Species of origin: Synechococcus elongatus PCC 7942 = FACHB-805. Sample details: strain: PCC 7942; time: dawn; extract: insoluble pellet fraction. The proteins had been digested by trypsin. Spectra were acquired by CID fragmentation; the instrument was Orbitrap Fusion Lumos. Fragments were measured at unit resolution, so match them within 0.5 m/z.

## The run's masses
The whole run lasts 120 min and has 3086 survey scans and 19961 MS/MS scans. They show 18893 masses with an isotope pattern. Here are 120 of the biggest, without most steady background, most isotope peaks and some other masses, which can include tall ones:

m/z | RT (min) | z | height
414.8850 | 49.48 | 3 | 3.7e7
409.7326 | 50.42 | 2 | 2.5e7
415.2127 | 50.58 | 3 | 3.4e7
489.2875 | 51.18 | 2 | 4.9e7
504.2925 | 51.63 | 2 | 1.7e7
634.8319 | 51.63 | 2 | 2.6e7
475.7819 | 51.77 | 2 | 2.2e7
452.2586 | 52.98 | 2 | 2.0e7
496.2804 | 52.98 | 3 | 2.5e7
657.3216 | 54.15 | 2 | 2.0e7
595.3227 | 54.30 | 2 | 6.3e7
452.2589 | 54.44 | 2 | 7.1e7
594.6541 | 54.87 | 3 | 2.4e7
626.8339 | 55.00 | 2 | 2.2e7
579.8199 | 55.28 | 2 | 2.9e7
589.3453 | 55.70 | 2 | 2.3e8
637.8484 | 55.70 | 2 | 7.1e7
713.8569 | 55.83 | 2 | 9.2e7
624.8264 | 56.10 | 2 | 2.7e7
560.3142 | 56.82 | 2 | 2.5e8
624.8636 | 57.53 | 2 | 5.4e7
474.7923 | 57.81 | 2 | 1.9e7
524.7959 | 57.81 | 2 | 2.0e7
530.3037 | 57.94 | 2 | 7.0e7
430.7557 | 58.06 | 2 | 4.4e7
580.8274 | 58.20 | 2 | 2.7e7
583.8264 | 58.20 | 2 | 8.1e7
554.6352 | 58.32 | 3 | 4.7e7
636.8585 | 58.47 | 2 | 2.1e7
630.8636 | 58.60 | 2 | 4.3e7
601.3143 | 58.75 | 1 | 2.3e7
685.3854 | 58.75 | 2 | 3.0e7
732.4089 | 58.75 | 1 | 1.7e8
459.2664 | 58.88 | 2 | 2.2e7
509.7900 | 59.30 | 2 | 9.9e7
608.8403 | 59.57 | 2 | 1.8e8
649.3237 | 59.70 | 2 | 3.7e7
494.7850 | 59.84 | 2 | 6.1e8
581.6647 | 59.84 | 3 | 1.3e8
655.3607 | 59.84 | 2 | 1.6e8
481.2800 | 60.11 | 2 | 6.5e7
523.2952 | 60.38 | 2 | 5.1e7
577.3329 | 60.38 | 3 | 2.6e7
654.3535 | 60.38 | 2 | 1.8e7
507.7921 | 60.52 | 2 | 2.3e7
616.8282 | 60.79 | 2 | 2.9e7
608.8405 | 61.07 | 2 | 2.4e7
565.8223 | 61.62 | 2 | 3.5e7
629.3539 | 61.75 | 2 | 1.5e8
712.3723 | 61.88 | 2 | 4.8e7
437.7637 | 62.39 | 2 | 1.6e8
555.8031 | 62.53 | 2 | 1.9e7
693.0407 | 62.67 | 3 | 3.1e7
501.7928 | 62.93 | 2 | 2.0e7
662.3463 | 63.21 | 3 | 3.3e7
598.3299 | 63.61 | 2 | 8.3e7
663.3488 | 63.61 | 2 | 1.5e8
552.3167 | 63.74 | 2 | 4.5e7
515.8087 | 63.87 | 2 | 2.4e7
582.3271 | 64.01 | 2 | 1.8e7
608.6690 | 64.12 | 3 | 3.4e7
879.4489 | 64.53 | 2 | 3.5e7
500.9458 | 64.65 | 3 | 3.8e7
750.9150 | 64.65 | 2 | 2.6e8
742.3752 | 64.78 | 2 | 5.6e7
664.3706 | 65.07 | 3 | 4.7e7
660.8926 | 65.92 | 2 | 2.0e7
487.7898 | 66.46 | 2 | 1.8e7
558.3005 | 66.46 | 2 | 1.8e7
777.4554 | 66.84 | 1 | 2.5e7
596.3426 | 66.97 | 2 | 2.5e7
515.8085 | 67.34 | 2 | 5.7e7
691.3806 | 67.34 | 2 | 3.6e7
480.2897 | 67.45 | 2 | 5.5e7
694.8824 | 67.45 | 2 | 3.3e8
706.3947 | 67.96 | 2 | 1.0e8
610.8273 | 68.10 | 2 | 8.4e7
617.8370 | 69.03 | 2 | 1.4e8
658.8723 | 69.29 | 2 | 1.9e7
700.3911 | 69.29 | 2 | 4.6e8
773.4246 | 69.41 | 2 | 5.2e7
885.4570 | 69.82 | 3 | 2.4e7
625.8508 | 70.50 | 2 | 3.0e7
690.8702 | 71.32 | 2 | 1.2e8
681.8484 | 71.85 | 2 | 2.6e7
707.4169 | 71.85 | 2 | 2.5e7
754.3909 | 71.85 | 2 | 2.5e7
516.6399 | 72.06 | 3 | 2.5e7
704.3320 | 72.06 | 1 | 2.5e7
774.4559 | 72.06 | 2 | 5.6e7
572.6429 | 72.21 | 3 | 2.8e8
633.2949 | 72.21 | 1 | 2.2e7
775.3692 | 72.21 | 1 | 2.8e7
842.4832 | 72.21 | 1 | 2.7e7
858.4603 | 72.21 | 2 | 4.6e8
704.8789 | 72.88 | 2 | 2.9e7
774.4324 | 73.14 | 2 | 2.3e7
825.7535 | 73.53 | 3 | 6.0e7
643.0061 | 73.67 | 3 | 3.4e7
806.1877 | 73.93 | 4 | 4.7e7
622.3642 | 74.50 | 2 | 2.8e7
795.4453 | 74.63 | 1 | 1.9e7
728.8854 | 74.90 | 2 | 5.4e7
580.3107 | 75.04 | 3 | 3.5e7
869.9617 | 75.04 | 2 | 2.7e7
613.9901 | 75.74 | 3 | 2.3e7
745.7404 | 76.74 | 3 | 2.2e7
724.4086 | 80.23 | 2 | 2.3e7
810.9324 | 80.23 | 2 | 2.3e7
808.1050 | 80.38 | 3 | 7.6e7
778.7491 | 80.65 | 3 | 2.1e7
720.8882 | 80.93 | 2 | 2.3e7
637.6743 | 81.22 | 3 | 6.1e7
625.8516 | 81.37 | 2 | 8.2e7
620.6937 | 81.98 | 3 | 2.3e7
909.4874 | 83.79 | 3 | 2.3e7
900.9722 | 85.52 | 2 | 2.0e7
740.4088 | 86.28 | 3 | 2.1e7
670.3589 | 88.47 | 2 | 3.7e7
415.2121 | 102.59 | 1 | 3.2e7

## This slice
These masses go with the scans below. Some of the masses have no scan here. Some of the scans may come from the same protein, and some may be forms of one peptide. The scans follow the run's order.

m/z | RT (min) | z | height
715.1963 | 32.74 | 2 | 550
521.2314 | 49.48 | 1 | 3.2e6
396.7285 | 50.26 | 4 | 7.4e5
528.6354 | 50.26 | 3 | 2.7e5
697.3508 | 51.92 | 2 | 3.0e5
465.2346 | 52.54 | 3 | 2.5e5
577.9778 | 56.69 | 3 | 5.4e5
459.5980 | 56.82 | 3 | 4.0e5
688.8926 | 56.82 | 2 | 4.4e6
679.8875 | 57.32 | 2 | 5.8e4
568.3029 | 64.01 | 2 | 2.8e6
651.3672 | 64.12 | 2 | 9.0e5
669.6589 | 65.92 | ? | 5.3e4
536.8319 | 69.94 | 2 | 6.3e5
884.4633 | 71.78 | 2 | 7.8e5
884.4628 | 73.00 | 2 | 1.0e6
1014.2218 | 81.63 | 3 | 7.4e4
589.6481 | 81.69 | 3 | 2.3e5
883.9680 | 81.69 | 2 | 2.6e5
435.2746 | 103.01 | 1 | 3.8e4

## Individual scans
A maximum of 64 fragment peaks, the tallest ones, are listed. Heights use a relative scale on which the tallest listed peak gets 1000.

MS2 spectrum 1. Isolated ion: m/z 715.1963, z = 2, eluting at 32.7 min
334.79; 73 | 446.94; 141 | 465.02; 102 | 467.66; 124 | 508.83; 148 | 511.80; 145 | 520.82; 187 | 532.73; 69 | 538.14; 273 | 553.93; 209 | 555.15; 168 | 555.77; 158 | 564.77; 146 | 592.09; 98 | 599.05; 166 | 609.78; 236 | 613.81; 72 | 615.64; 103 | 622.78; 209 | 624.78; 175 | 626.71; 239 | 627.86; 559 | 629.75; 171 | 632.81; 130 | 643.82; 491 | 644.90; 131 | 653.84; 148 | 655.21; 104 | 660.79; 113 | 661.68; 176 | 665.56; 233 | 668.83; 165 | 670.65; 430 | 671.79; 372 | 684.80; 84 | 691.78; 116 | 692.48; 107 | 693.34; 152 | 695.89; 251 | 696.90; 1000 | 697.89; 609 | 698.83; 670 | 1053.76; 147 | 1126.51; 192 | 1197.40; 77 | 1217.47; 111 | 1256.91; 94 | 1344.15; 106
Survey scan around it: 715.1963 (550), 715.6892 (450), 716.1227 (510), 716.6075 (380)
Peptide matches: no reliable match

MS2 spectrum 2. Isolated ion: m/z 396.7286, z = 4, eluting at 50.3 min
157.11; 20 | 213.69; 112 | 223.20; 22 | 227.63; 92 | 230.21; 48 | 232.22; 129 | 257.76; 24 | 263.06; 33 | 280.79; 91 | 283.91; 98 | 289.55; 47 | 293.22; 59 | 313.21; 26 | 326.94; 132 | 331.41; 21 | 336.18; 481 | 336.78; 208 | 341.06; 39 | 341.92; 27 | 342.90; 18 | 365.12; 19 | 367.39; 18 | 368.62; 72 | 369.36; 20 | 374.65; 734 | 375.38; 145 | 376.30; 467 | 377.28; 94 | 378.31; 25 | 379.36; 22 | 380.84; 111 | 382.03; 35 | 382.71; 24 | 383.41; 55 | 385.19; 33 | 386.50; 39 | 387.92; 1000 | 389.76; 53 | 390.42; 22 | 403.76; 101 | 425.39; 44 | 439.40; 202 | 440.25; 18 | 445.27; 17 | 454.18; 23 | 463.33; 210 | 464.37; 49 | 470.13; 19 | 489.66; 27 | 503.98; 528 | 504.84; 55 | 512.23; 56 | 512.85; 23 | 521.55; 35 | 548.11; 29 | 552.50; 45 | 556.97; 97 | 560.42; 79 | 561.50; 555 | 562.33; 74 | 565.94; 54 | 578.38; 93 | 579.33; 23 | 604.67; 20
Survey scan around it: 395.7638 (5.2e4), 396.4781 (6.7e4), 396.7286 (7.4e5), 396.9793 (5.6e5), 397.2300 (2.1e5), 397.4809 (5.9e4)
Peptide matches: {"[TMT6plex]-SHARPVEDSK[TMT6plex]": "99%"}
Peak annotations: y1+ = 376.30, y2+ = 463.33, y2++ = 232.22, y3+ = 578.38, b2+ = 454.18, b2++ = 227.63, b6++ = 439.40, b7++ = 503.98, b7+++ = 336.18, b8++ = 561.50, b8+++ = 374.65, y8-H2O++ = 556.97, b5-H2O++ = 380.84, y5++ or b9+++ = 403.76, y1+ M+1 = 377.28, y2+ M+1 = 464.37, y3+ M+1 = 579.33

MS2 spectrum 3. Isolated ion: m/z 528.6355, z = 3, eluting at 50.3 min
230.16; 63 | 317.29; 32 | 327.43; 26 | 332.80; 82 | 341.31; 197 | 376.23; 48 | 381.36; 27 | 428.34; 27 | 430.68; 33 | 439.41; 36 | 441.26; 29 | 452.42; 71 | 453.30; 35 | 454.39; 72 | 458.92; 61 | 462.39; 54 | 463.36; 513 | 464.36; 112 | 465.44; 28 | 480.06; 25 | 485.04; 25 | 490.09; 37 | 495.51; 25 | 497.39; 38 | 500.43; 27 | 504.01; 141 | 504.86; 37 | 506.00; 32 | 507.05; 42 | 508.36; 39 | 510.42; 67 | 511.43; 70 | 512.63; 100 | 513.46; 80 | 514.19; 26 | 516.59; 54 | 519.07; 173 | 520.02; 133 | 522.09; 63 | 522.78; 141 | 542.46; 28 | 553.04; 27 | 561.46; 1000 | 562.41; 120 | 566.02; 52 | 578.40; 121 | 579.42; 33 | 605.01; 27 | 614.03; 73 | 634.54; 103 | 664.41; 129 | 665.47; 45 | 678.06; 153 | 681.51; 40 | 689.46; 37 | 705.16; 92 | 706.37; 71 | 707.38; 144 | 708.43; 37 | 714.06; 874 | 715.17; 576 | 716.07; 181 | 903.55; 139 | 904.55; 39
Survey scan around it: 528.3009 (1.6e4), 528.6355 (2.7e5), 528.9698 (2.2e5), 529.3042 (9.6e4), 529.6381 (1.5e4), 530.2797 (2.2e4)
The same neutral mass as scan 2, at another charge and at about the same time. The peaks in common include that scan's b2+, b6++, b7++, b8++, y1+, y2+ and y3+.
Peptide matches: {"[TMT6plex]-SHARPVEDSK[TMT6plex]": "99%"}
Peak annotations: y1+ = 376.23, y2+ = 463.36, y3+ = 578.40, y4+ = 707.38, y6+ = 903.55, y6++ = 452.42, y8++ = 566.02, y9++ = 634.54, b1+ = 317.29, b2+ = 454.39, b4+ = 681.51, b4++ = 341.31, b6++ = 439.41, b7++ = 504.01, b8++ = 561.46, b9++ = 605.01, y4-H2O+ = 689.46, b4-NH3+ = 664.41, a3+ = 497.39, prec-H2O+++ = 522.78, y2+ M+1 = 464.36, y3+ M+1 = 579.42, b4-NH3+ M+1 = 665.47, y4+ M+1 = 708.43, y6+ M+1 = 904.55

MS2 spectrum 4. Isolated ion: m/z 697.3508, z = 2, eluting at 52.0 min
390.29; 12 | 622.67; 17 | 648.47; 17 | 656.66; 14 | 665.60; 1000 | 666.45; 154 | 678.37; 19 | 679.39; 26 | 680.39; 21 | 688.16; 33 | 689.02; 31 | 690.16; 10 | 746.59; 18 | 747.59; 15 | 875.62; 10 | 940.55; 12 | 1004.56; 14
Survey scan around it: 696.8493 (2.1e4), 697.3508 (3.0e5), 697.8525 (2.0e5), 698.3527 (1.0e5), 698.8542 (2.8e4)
Peptide matches: {"[TMT6plex]-AM[Oxidation]AEVQEQSR": "90%"}
Peak annotations: b4+ = 648.47

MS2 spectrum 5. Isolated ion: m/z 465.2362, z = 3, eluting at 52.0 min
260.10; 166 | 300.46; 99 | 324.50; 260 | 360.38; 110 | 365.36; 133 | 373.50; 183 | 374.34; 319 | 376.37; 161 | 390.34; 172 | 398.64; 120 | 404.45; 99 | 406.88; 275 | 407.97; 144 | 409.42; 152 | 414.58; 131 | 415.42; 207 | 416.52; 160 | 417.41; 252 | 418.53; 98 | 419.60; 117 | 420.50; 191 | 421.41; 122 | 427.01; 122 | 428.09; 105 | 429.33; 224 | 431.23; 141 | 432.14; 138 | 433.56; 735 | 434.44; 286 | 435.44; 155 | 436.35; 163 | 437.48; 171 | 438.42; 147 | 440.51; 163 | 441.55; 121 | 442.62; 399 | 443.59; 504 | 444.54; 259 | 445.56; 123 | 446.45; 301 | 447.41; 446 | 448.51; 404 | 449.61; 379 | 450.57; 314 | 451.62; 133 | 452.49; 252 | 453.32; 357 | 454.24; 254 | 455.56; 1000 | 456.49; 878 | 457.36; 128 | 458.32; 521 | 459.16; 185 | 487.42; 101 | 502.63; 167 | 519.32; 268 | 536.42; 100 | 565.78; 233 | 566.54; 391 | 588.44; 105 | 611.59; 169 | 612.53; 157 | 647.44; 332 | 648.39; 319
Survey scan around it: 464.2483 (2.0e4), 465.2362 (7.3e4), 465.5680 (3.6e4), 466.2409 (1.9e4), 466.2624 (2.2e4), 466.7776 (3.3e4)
Peptide matches: {"[TMT6plex]-AM[Oxidation]AEVQEQSR": "98%"}
Peak annotations: y3+ = 390.34, y5+ = 647.44, y4+ or b3+ = 519.32

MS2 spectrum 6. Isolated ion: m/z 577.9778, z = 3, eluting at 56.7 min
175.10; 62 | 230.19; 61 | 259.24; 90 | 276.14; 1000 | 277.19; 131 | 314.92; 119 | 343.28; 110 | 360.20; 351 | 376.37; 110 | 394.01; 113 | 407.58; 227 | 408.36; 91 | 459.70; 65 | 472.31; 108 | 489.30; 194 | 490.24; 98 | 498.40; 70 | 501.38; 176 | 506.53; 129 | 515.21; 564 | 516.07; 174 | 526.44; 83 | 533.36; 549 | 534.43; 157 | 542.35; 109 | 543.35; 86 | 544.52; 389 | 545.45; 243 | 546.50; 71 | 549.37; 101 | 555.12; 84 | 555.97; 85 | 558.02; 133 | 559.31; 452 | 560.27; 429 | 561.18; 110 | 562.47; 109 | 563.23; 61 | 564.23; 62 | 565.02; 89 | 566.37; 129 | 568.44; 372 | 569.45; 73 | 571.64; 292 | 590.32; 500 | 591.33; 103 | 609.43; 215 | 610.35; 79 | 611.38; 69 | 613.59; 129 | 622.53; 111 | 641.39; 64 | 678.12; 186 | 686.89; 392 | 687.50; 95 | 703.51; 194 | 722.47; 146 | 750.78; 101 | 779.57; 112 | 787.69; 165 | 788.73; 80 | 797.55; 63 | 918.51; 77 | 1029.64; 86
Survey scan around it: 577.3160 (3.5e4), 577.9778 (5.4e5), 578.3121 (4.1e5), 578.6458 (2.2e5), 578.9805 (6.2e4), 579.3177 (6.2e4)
Peptide matches: {"[TMT6plex]-RIEGESQITEAGGR": "99%"}
Peak annotations: y1+ = 175.10, y4+ = 360.20, y5+ = 489.30, y6+ = 590.32, y7+ = 703.51, y9+ = 918.51, y9++ = 459.70, b3++ = 314.92, b7+ = 1029.64, b7++ = 515.21, b9++ = 622.53, b10++ = 686.89, b11++ = 722.47, b12++ = 750.78, b13++ = 779.57, y5-NH3+ = 472.31, b5-NH3+ = 797.55, b7-H2O++ = 506.53, b9-H2O++ = 613.59, b10-H2O++ = 678.12, y6+ M+1 = 591.33

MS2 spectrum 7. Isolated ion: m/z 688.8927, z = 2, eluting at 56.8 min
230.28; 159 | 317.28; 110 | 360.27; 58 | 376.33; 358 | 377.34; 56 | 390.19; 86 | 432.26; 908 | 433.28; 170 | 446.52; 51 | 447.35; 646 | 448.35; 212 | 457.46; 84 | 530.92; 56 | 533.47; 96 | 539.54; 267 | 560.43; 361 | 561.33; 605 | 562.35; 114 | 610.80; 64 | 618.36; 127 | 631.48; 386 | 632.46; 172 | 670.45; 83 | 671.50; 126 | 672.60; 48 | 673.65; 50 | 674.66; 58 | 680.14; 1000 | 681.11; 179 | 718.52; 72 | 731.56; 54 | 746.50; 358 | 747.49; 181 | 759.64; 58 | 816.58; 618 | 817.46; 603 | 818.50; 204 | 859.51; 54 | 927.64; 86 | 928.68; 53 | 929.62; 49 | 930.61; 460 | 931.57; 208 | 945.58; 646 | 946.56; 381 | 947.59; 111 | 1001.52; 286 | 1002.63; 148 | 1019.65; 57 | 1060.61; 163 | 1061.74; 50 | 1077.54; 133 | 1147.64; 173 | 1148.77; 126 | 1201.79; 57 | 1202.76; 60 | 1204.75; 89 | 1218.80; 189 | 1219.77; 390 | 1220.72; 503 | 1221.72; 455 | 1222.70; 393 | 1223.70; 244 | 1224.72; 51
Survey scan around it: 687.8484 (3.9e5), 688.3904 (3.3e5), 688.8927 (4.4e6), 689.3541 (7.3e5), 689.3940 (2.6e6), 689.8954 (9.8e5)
Peptide matches: {"[TMT6plex]-SDEGQAIAK[TMT6plex]": "99%"}
Peak annotations: y1+ = 376.33, y2+ = 447.35, y3+ = 560.43, y4+ = 631.48, y5+ = 759.64, y6+ = 816.58, y7+ = 945.58, y8+ = 1060.61, y8++ = 530.92, b1+ = 317.28, b2+ = 432.26, b3+ = 561.33, b4+ = 618.36, b5+ = 746.50, b7+ = 930.61, b8+ = 1001.52, y7-H2O+ = 927.64, a3+ = 533.47, prec-H2O++ = 680.14, y1+ M+1 = 377.34, b2+ M+1 = 433.28, y2+ M+1 = 448.35, b3+ M+1 = 562.35, y4+ M+1 = 632.46, b5+ M+1 = 747.49, y7-H2O+ M+1 = 928.68, b7+ M+1 = 931.57, y7+ M+1 = 946.56, b8+ M+1 = 1002.63, y8+ M+1 = 1061.74

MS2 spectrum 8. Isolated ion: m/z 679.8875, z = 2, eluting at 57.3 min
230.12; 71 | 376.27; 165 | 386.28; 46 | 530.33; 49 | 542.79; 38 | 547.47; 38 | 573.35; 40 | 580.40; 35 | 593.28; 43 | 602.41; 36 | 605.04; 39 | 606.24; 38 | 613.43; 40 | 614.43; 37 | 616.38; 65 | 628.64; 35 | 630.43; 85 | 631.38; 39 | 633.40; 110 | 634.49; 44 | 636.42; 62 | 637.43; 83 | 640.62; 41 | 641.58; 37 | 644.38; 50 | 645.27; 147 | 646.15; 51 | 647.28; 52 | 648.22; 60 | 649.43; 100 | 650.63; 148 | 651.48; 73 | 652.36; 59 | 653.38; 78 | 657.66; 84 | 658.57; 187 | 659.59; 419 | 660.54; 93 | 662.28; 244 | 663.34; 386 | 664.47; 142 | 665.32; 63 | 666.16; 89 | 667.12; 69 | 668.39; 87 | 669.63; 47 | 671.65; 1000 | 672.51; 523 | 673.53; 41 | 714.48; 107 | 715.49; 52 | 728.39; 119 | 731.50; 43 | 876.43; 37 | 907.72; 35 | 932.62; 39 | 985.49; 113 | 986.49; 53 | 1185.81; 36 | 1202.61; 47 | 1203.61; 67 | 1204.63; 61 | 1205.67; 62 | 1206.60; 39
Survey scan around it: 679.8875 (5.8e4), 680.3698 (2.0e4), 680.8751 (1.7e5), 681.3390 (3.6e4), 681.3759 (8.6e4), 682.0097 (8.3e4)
Peptide matches: no confident match

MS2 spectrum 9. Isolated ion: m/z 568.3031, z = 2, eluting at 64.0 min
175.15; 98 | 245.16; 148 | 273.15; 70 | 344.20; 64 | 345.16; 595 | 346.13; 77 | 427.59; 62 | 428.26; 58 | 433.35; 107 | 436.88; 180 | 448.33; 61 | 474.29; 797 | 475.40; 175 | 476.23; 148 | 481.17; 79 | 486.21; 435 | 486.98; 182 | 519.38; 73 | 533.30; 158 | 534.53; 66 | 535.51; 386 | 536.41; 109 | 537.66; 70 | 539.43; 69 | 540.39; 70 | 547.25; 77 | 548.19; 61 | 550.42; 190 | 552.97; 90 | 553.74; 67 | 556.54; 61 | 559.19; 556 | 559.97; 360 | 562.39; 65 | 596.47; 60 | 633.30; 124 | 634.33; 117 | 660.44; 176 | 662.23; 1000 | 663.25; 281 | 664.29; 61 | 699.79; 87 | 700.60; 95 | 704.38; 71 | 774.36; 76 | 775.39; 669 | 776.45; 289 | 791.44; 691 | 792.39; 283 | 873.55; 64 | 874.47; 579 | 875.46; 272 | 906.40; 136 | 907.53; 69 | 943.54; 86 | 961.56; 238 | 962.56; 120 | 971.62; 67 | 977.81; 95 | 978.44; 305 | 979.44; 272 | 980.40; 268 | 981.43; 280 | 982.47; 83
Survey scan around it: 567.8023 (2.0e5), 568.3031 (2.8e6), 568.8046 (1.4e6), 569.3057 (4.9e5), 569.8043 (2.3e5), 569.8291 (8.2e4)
Peptide matches: {"[TMT6plex]-DMGELVSR": "99%"}
Peak annotations: y1+ = 175.15, y4+ = 474.29, y6+ = 660.44, y7+ = 791.44, b1+ = 345.16, b2+ = 476.23, b3+ = 533.30, b4+ = 662.23, b5+ = 775.39, b6+ = 874.47, b7+ = 961.56, y2-NH3+ = 245.16, y3-NH3+ = 344.20, y7-NH3+ = 774.36, b7-H2O+ = 943.54, a2+ = 448.33, prec-H2O++ = 559.19, y4+ M+1 = 475.40, b4+ M+1 = 663.25, b5+ M+1 = 776.45, y7+ M+1 = 792.39, b6+ M+1 = 875.46, b7+ M+1 = 962.56

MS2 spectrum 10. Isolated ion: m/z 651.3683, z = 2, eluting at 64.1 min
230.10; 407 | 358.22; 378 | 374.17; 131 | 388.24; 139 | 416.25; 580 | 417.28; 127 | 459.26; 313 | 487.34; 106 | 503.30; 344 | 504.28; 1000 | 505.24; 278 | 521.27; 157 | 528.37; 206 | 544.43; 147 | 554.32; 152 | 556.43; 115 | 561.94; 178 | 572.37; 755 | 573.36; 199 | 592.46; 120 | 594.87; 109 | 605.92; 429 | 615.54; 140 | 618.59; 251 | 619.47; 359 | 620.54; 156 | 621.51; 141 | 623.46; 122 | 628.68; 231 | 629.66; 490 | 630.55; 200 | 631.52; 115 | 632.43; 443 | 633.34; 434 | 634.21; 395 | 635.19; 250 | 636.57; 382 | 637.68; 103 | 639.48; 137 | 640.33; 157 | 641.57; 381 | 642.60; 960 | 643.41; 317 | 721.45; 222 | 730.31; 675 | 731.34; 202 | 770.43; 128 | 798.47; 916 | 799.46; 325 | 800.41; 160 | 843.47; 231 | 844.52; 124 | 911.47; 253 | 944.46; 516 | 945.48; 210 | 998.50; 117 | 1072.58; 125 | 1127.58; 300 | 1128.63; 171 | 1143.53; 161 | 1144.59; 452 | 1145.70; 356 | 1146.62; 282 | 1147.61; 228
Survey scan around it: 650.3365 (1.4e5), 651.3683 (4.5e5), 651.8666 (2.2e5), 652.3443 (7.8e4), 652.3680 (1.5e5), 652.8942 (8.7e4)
Peptide matches: {"[TMT6plex]-QTLPELSER": "99%"}
Peak annotations: y4+ = 504.28, y5+ = 633.34, y6+ = 730.31, y7+ = 843.47, y8+ = 944.46, b1+ = 358.22, b2+ = 459.26, b3+ = 572.37, b5+ = 798.47, b6+ = 911.47, b7+ = 998.50, b8+ = 1127.58, y3-NH3+ = 374.17, b3-H2O+ = 554.32, a3+ = 544.43, a5+ = 770.43, prec-H2O++ = 642.60, y4+ M+1 = 505.24, b3+ M+1 = 573.36, y6+ M+1 = 731.34, b5+ M+1 = 799.46, y7+ M+1 = 844.52, y8+ M+1 = 945.48, b8+ M+1 = 1128.63

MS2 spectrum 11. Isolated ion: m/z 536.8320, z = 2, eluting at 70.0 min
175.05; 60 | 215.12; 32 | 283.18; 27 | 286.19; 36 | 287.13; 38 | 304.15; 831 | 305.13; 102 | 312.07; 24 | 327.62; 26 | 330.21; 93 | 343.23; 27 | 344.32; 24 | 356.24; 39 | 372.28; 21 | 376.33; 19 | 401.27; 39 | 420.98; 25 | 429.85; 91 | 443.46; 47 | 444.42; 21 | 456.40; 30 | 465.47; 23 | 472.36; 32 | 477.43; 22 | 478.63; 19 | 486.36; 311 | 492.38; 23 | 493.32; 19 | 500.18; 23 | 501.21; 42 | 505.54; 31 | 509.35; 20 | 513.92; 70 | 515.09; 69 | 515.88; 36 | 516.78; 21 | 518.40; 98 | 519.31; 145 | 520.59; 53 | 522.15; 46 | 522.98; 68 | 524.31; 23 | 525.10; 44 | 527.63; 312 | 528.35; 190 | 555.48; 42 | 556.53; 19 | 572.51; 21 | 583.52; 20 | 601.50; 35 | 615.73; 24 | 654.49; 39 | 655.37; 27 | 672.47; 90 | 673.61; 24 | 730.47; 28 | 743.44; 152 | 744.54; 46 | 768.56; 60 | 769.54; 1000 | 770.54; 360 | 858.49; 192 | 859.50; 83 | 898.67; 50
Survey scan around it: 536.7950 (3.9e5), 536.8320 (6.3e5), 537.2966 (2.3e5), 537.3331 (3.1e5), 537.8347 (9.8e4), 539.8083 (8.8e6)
Peptide matches: {"[TMT6plex]-LLVVDER": "99%"}
Peak annotations: y1+ = 175.05, y2+ = 304.15, y4+ = 518.40, y6+ = 730.47, b1+ = 343.23, b2+ = 456.40, b3+ = 555.48, b4+ = 654.49, b5+ = 769.54, b6+ = 898.67, y2-H2O+ = 286.19, y2-NH3+ = 287.13, y3-H2O+ = 401.27, y4-H2O+ = 500.18, b3+ M+1 = 556.53, b5+ M+1 = 770.54

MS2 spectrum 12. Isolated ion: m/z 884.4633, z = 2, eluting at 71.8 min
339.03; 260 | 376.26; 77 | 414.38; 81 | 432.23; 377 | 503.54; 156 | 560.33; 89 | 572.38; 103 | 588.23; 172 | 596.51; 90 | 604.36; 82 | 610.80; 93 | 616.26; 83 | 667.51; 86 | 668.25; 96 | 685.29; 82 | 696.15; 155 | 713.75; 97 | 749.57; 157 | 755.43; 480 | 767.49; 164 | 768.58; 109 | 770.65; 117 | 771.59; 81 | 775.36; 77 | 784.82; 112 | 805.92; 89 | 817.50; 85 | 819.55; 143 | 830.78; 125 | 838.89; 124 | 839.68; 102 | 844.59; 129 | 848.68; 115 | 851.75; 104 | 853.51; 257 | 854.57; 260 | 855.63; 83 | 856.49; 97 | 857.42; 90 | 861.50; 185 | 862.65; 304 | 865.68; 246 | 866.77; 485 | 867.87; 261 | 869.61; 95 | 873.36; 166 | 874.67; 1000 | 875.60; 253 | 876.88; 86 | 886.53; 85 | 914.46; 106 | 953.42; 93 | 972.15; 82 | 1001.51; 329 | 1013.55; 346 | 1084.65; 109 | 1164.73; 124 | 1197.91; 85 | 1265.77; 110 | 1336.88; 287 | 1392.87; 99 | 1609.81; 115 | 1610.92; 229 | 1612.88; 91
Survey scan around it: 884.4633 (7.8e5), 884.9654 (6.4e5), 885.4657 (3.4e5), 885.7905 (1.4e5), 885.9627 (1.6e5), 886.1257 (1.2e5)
Peptide matches: {"[TMT6plex]-SN[Deamidated]ATYFVSYEK[TMT6plex]": "98%"}
Peak annotations: y1+ = 376.26, y3+ = 668.25, y4+ = 755.43, y5+ = 854.57, y6+ = 1001.51, y7+ = 1164.73, y8+ = 1265.77, y9+ = 1336.88, b2+ = 432.23, b3+ = 503.54, b4+ = 604.36, b5+ = 767.49, b6+ = 914.46, b7+ = 1013.55, b10+ = 1392.87, b2-H2O+ = 414.38, b5-H2O+ = 749.57, y5+ M+1 = 855.63

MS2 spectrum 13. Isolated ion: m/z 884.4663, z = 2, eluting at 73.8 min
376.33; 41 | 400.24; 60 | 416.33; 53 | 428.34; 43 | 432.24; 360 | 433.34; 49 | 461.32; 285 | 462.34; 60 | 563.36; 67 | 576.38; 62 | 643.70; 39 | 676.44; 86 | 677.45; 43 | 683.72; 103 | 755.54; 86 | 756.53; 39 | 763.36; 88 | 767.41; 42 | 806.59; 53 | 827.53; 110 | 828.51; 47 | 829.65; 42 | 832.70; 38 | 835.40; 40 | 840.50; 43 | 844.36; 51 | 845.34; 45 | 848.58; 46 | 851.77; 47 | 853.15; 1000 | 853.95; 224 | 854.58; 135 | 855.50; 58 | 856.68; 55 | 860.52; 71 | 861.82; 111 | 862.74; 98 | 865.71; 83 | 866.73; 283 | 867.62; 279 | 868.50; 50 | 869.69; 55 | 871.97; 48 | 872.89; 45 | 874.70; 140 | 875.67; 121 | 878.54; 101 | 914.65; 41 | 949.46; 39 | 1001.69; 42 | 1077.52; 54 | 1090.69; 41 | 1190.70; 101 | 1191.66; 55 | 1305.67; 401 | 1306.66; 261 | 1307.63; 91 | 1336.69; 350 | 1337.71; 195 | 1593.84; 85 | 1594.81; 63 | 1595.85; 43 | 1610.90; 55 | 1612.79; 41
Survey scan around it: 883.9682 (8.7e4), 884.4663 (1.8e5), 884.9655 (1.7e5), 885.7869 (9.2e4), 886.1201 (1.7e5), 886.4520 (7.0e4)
Peptide matches: unidentified

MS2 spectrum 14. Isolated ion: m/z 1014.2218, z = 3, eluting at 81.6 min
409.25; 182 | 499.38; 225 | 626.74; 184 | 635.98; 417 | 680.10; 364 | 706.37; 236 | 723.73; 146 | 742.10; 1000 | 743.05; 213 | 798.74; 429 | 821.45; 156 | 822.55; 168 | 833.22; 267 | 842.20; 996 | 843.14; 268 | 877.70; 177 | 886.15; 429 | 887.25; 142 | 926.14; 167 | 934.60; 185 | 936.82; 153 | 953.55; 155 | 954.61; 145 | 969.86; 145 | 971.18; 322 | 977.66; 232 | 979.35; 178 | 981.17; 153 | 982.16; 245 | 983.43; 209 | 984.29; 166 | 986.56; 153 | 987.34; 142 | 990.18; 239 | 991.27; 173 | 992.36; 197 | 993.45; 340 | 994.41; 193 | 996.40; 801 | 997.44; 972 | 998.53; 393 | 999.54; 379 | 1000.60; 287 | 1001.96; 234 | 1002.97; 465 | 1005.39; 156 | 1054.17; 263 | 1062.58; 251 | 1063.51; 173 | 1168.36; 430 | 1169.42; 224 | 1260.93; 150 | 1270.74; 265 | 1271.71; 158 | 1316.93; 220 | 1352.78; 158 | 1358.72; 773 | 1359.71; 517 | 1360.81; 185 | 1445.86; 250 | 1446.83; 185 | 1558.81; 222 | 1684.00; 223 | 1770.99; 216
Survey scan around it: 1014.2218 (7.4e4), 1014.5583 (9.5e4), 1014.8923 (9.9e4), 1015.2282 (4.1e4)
Peptide matches: {"[TMT6plex]-RLQQIEATTPDLSPAQQLDLAIAYR": "99%"}
Peak annotations: y3+ = 409.25, y6+ = 706.37, y7+ = 821.45, y8+ = 934.60, y9+ = 1062.58, y12+ = 1358.72, y12++ = 680.10, y13+ = 1445.86, y13++ = 723.73, y14+ = 1558.81, y16+ = 1770.99, y16++ = 886.15, y17++ = 936.82, b2+ = 499.38, b6+ = 997.44, b9+ = 1270.74, b9++ = 635.98, b11++ = 742.10, b12++ = 798.74, b13++ = 842.20, b15++ = 926.14, b16++ = 990.18, b17++ = 1054.17, b19++ = 1168.36, b22++ = 1316.93, b16-H2O++ = 981.17, b6+ M+1 = 998.53, y9+ M+1 = 1063.51, y12+ M+1 = 1359.71, y13+ M+1 = 1446.83

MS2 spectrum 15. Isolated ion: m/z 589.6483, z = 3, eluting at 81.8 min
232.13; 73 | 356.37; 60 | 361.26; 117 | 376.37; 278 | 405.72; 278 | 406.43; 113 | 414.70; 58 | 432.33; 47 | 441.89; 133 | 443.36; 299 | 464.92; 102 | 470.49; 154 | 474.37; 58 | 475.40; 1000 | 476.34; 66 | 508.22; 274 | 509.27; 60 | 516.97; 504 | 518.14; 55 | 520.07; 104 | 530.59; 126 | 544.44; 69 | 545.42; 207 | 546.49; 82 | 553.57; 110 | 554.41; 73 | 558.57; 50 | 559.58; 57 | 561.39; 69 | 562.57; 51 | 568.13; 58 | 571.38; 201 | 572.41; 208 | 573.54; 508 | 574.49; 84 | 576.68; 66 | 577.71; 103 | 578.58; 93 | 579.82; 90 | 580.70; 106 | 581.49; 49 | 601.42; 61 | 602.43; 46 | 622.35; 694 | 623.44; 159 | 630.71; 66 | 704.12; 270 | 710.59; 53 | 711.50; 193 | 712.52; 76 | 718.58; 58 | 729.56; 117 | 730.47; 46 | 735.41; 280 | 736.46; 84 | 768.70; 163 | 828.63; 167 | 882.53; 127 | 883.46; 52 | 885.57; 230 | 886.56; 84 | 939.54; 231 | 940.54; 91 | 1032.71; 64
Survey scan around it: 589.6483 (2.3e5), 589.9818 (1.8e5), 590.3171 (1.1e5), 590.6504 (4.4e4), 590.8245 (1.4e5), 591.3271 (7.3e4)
Peptide matches: {"[TMT6plex]-TVDPSVGFLNFEGR": "99%"}
Peak annotations: y2+ = 232.13, y3+ = 361.26, y4+ = 508.22, y5+ = 622.35, y6+ = 735.41, y7+ = 882.53, y7++ = 441.89, y8+ = 939.54, y8++ = 470.49, y9++ = 520.07, b3+ = 545.42, b5+ = 729.56, b6+ = 828.63, b7+ = 885.57, b7++ = 443.36, b8+ = 1032.71, b8++ = 516.97, b9++ = 573.54, b11++ = 704.12, b12++ = 768.70, b5-H2O+ = 711.50, y4+ M+1 = 509.27, b3+ M+1 = 546.49, y5+ M+1 = 623.44, b5-H2O+ M+1 = 712.52, b5+ M+1 = 730.47, y6+ M+1 = 736.46, y7+ M+1 = 883.46, b7+ M+1 = 886.56, y8+ M+1 = 940.54

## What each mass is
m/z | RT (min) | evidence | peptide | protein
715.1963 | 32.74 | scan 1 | no label | -
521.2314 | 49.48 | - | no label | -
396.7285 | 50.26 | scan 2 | [TMT6plex]-SHARPVEDSK[TMT6plex] | groEL
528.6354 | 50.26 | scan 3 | [TMT6plex]-SHARPVEDSK[TMT6plex] | groEL
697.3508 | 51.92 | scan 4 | [TMT6plex]-AM[Oxidation]AEVQEQSR | asd
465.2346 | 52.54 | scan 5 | [TMT6plex]-AM[Oxidation]AEVQEQSR | asd
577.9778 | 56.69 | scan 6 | [TMT6plex]-RIEGESQITEAGGR | Putative gluconeogenesis factor (Q31RA1)
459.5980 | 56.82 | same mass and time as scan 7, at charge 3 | [TMT6plex]-SDEGQAIAK[TMT6plex] | TPR repeat (Q31PR3)
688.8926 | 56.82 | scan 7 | [TMT6plex]-SDEGQAIAK[TMT6plex] | TPR repeat (Q31PR3)
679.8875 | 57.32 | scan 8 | no label | -
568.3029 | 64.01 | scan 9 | [TMT6plex]-DMGELVSR | Methionine synthase (Q31NG7)
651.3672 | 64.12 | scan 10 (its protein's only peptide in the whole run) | [TMT6plex]-QTLPELSER | Exopolyphosphatase (Q31LS4) (rests on one peptide)
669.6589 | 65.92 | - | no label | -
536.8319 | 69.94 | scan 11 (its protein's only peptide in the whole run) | [TMT6plex]-LLVVDER | Diguanylate cyclase with GAF sensor (Q31LE3) (rests on one peptide)
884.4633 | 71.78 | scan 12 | [TMT6plex]-SN[Deamidated]ATYFVSYEK[TMT6plex] | Phycobilisome rod linker polypeptide (Q31PE0)
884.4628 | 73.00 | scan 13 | no label | -
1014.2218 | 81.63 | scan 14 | [TMT6plex]-RLQQIEATTPDLSPAQQLDLAIAYR | TPR repeat (Q31PR3)
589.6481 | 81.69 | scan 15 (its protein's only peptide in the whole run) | [TMT6plex]-TVDPSVGFLNFEGR | SPOR domain-containing protein (Q31N31) (rests on one peptide)
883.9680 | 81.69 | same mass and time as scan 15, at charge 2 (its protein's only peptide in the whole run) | [TMT6plex]-TVDPSVGFLNFEGR | SPOR domain-containing protein (Q31N31) (rests on one peptide)
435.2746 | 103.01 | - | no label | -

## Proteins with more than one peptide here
- Scans 7 and 14: 2 peptides of TPR repeat (Synpcc7942_0926, Q31PR3). These scans cover residues 129-162 of its 419 residues.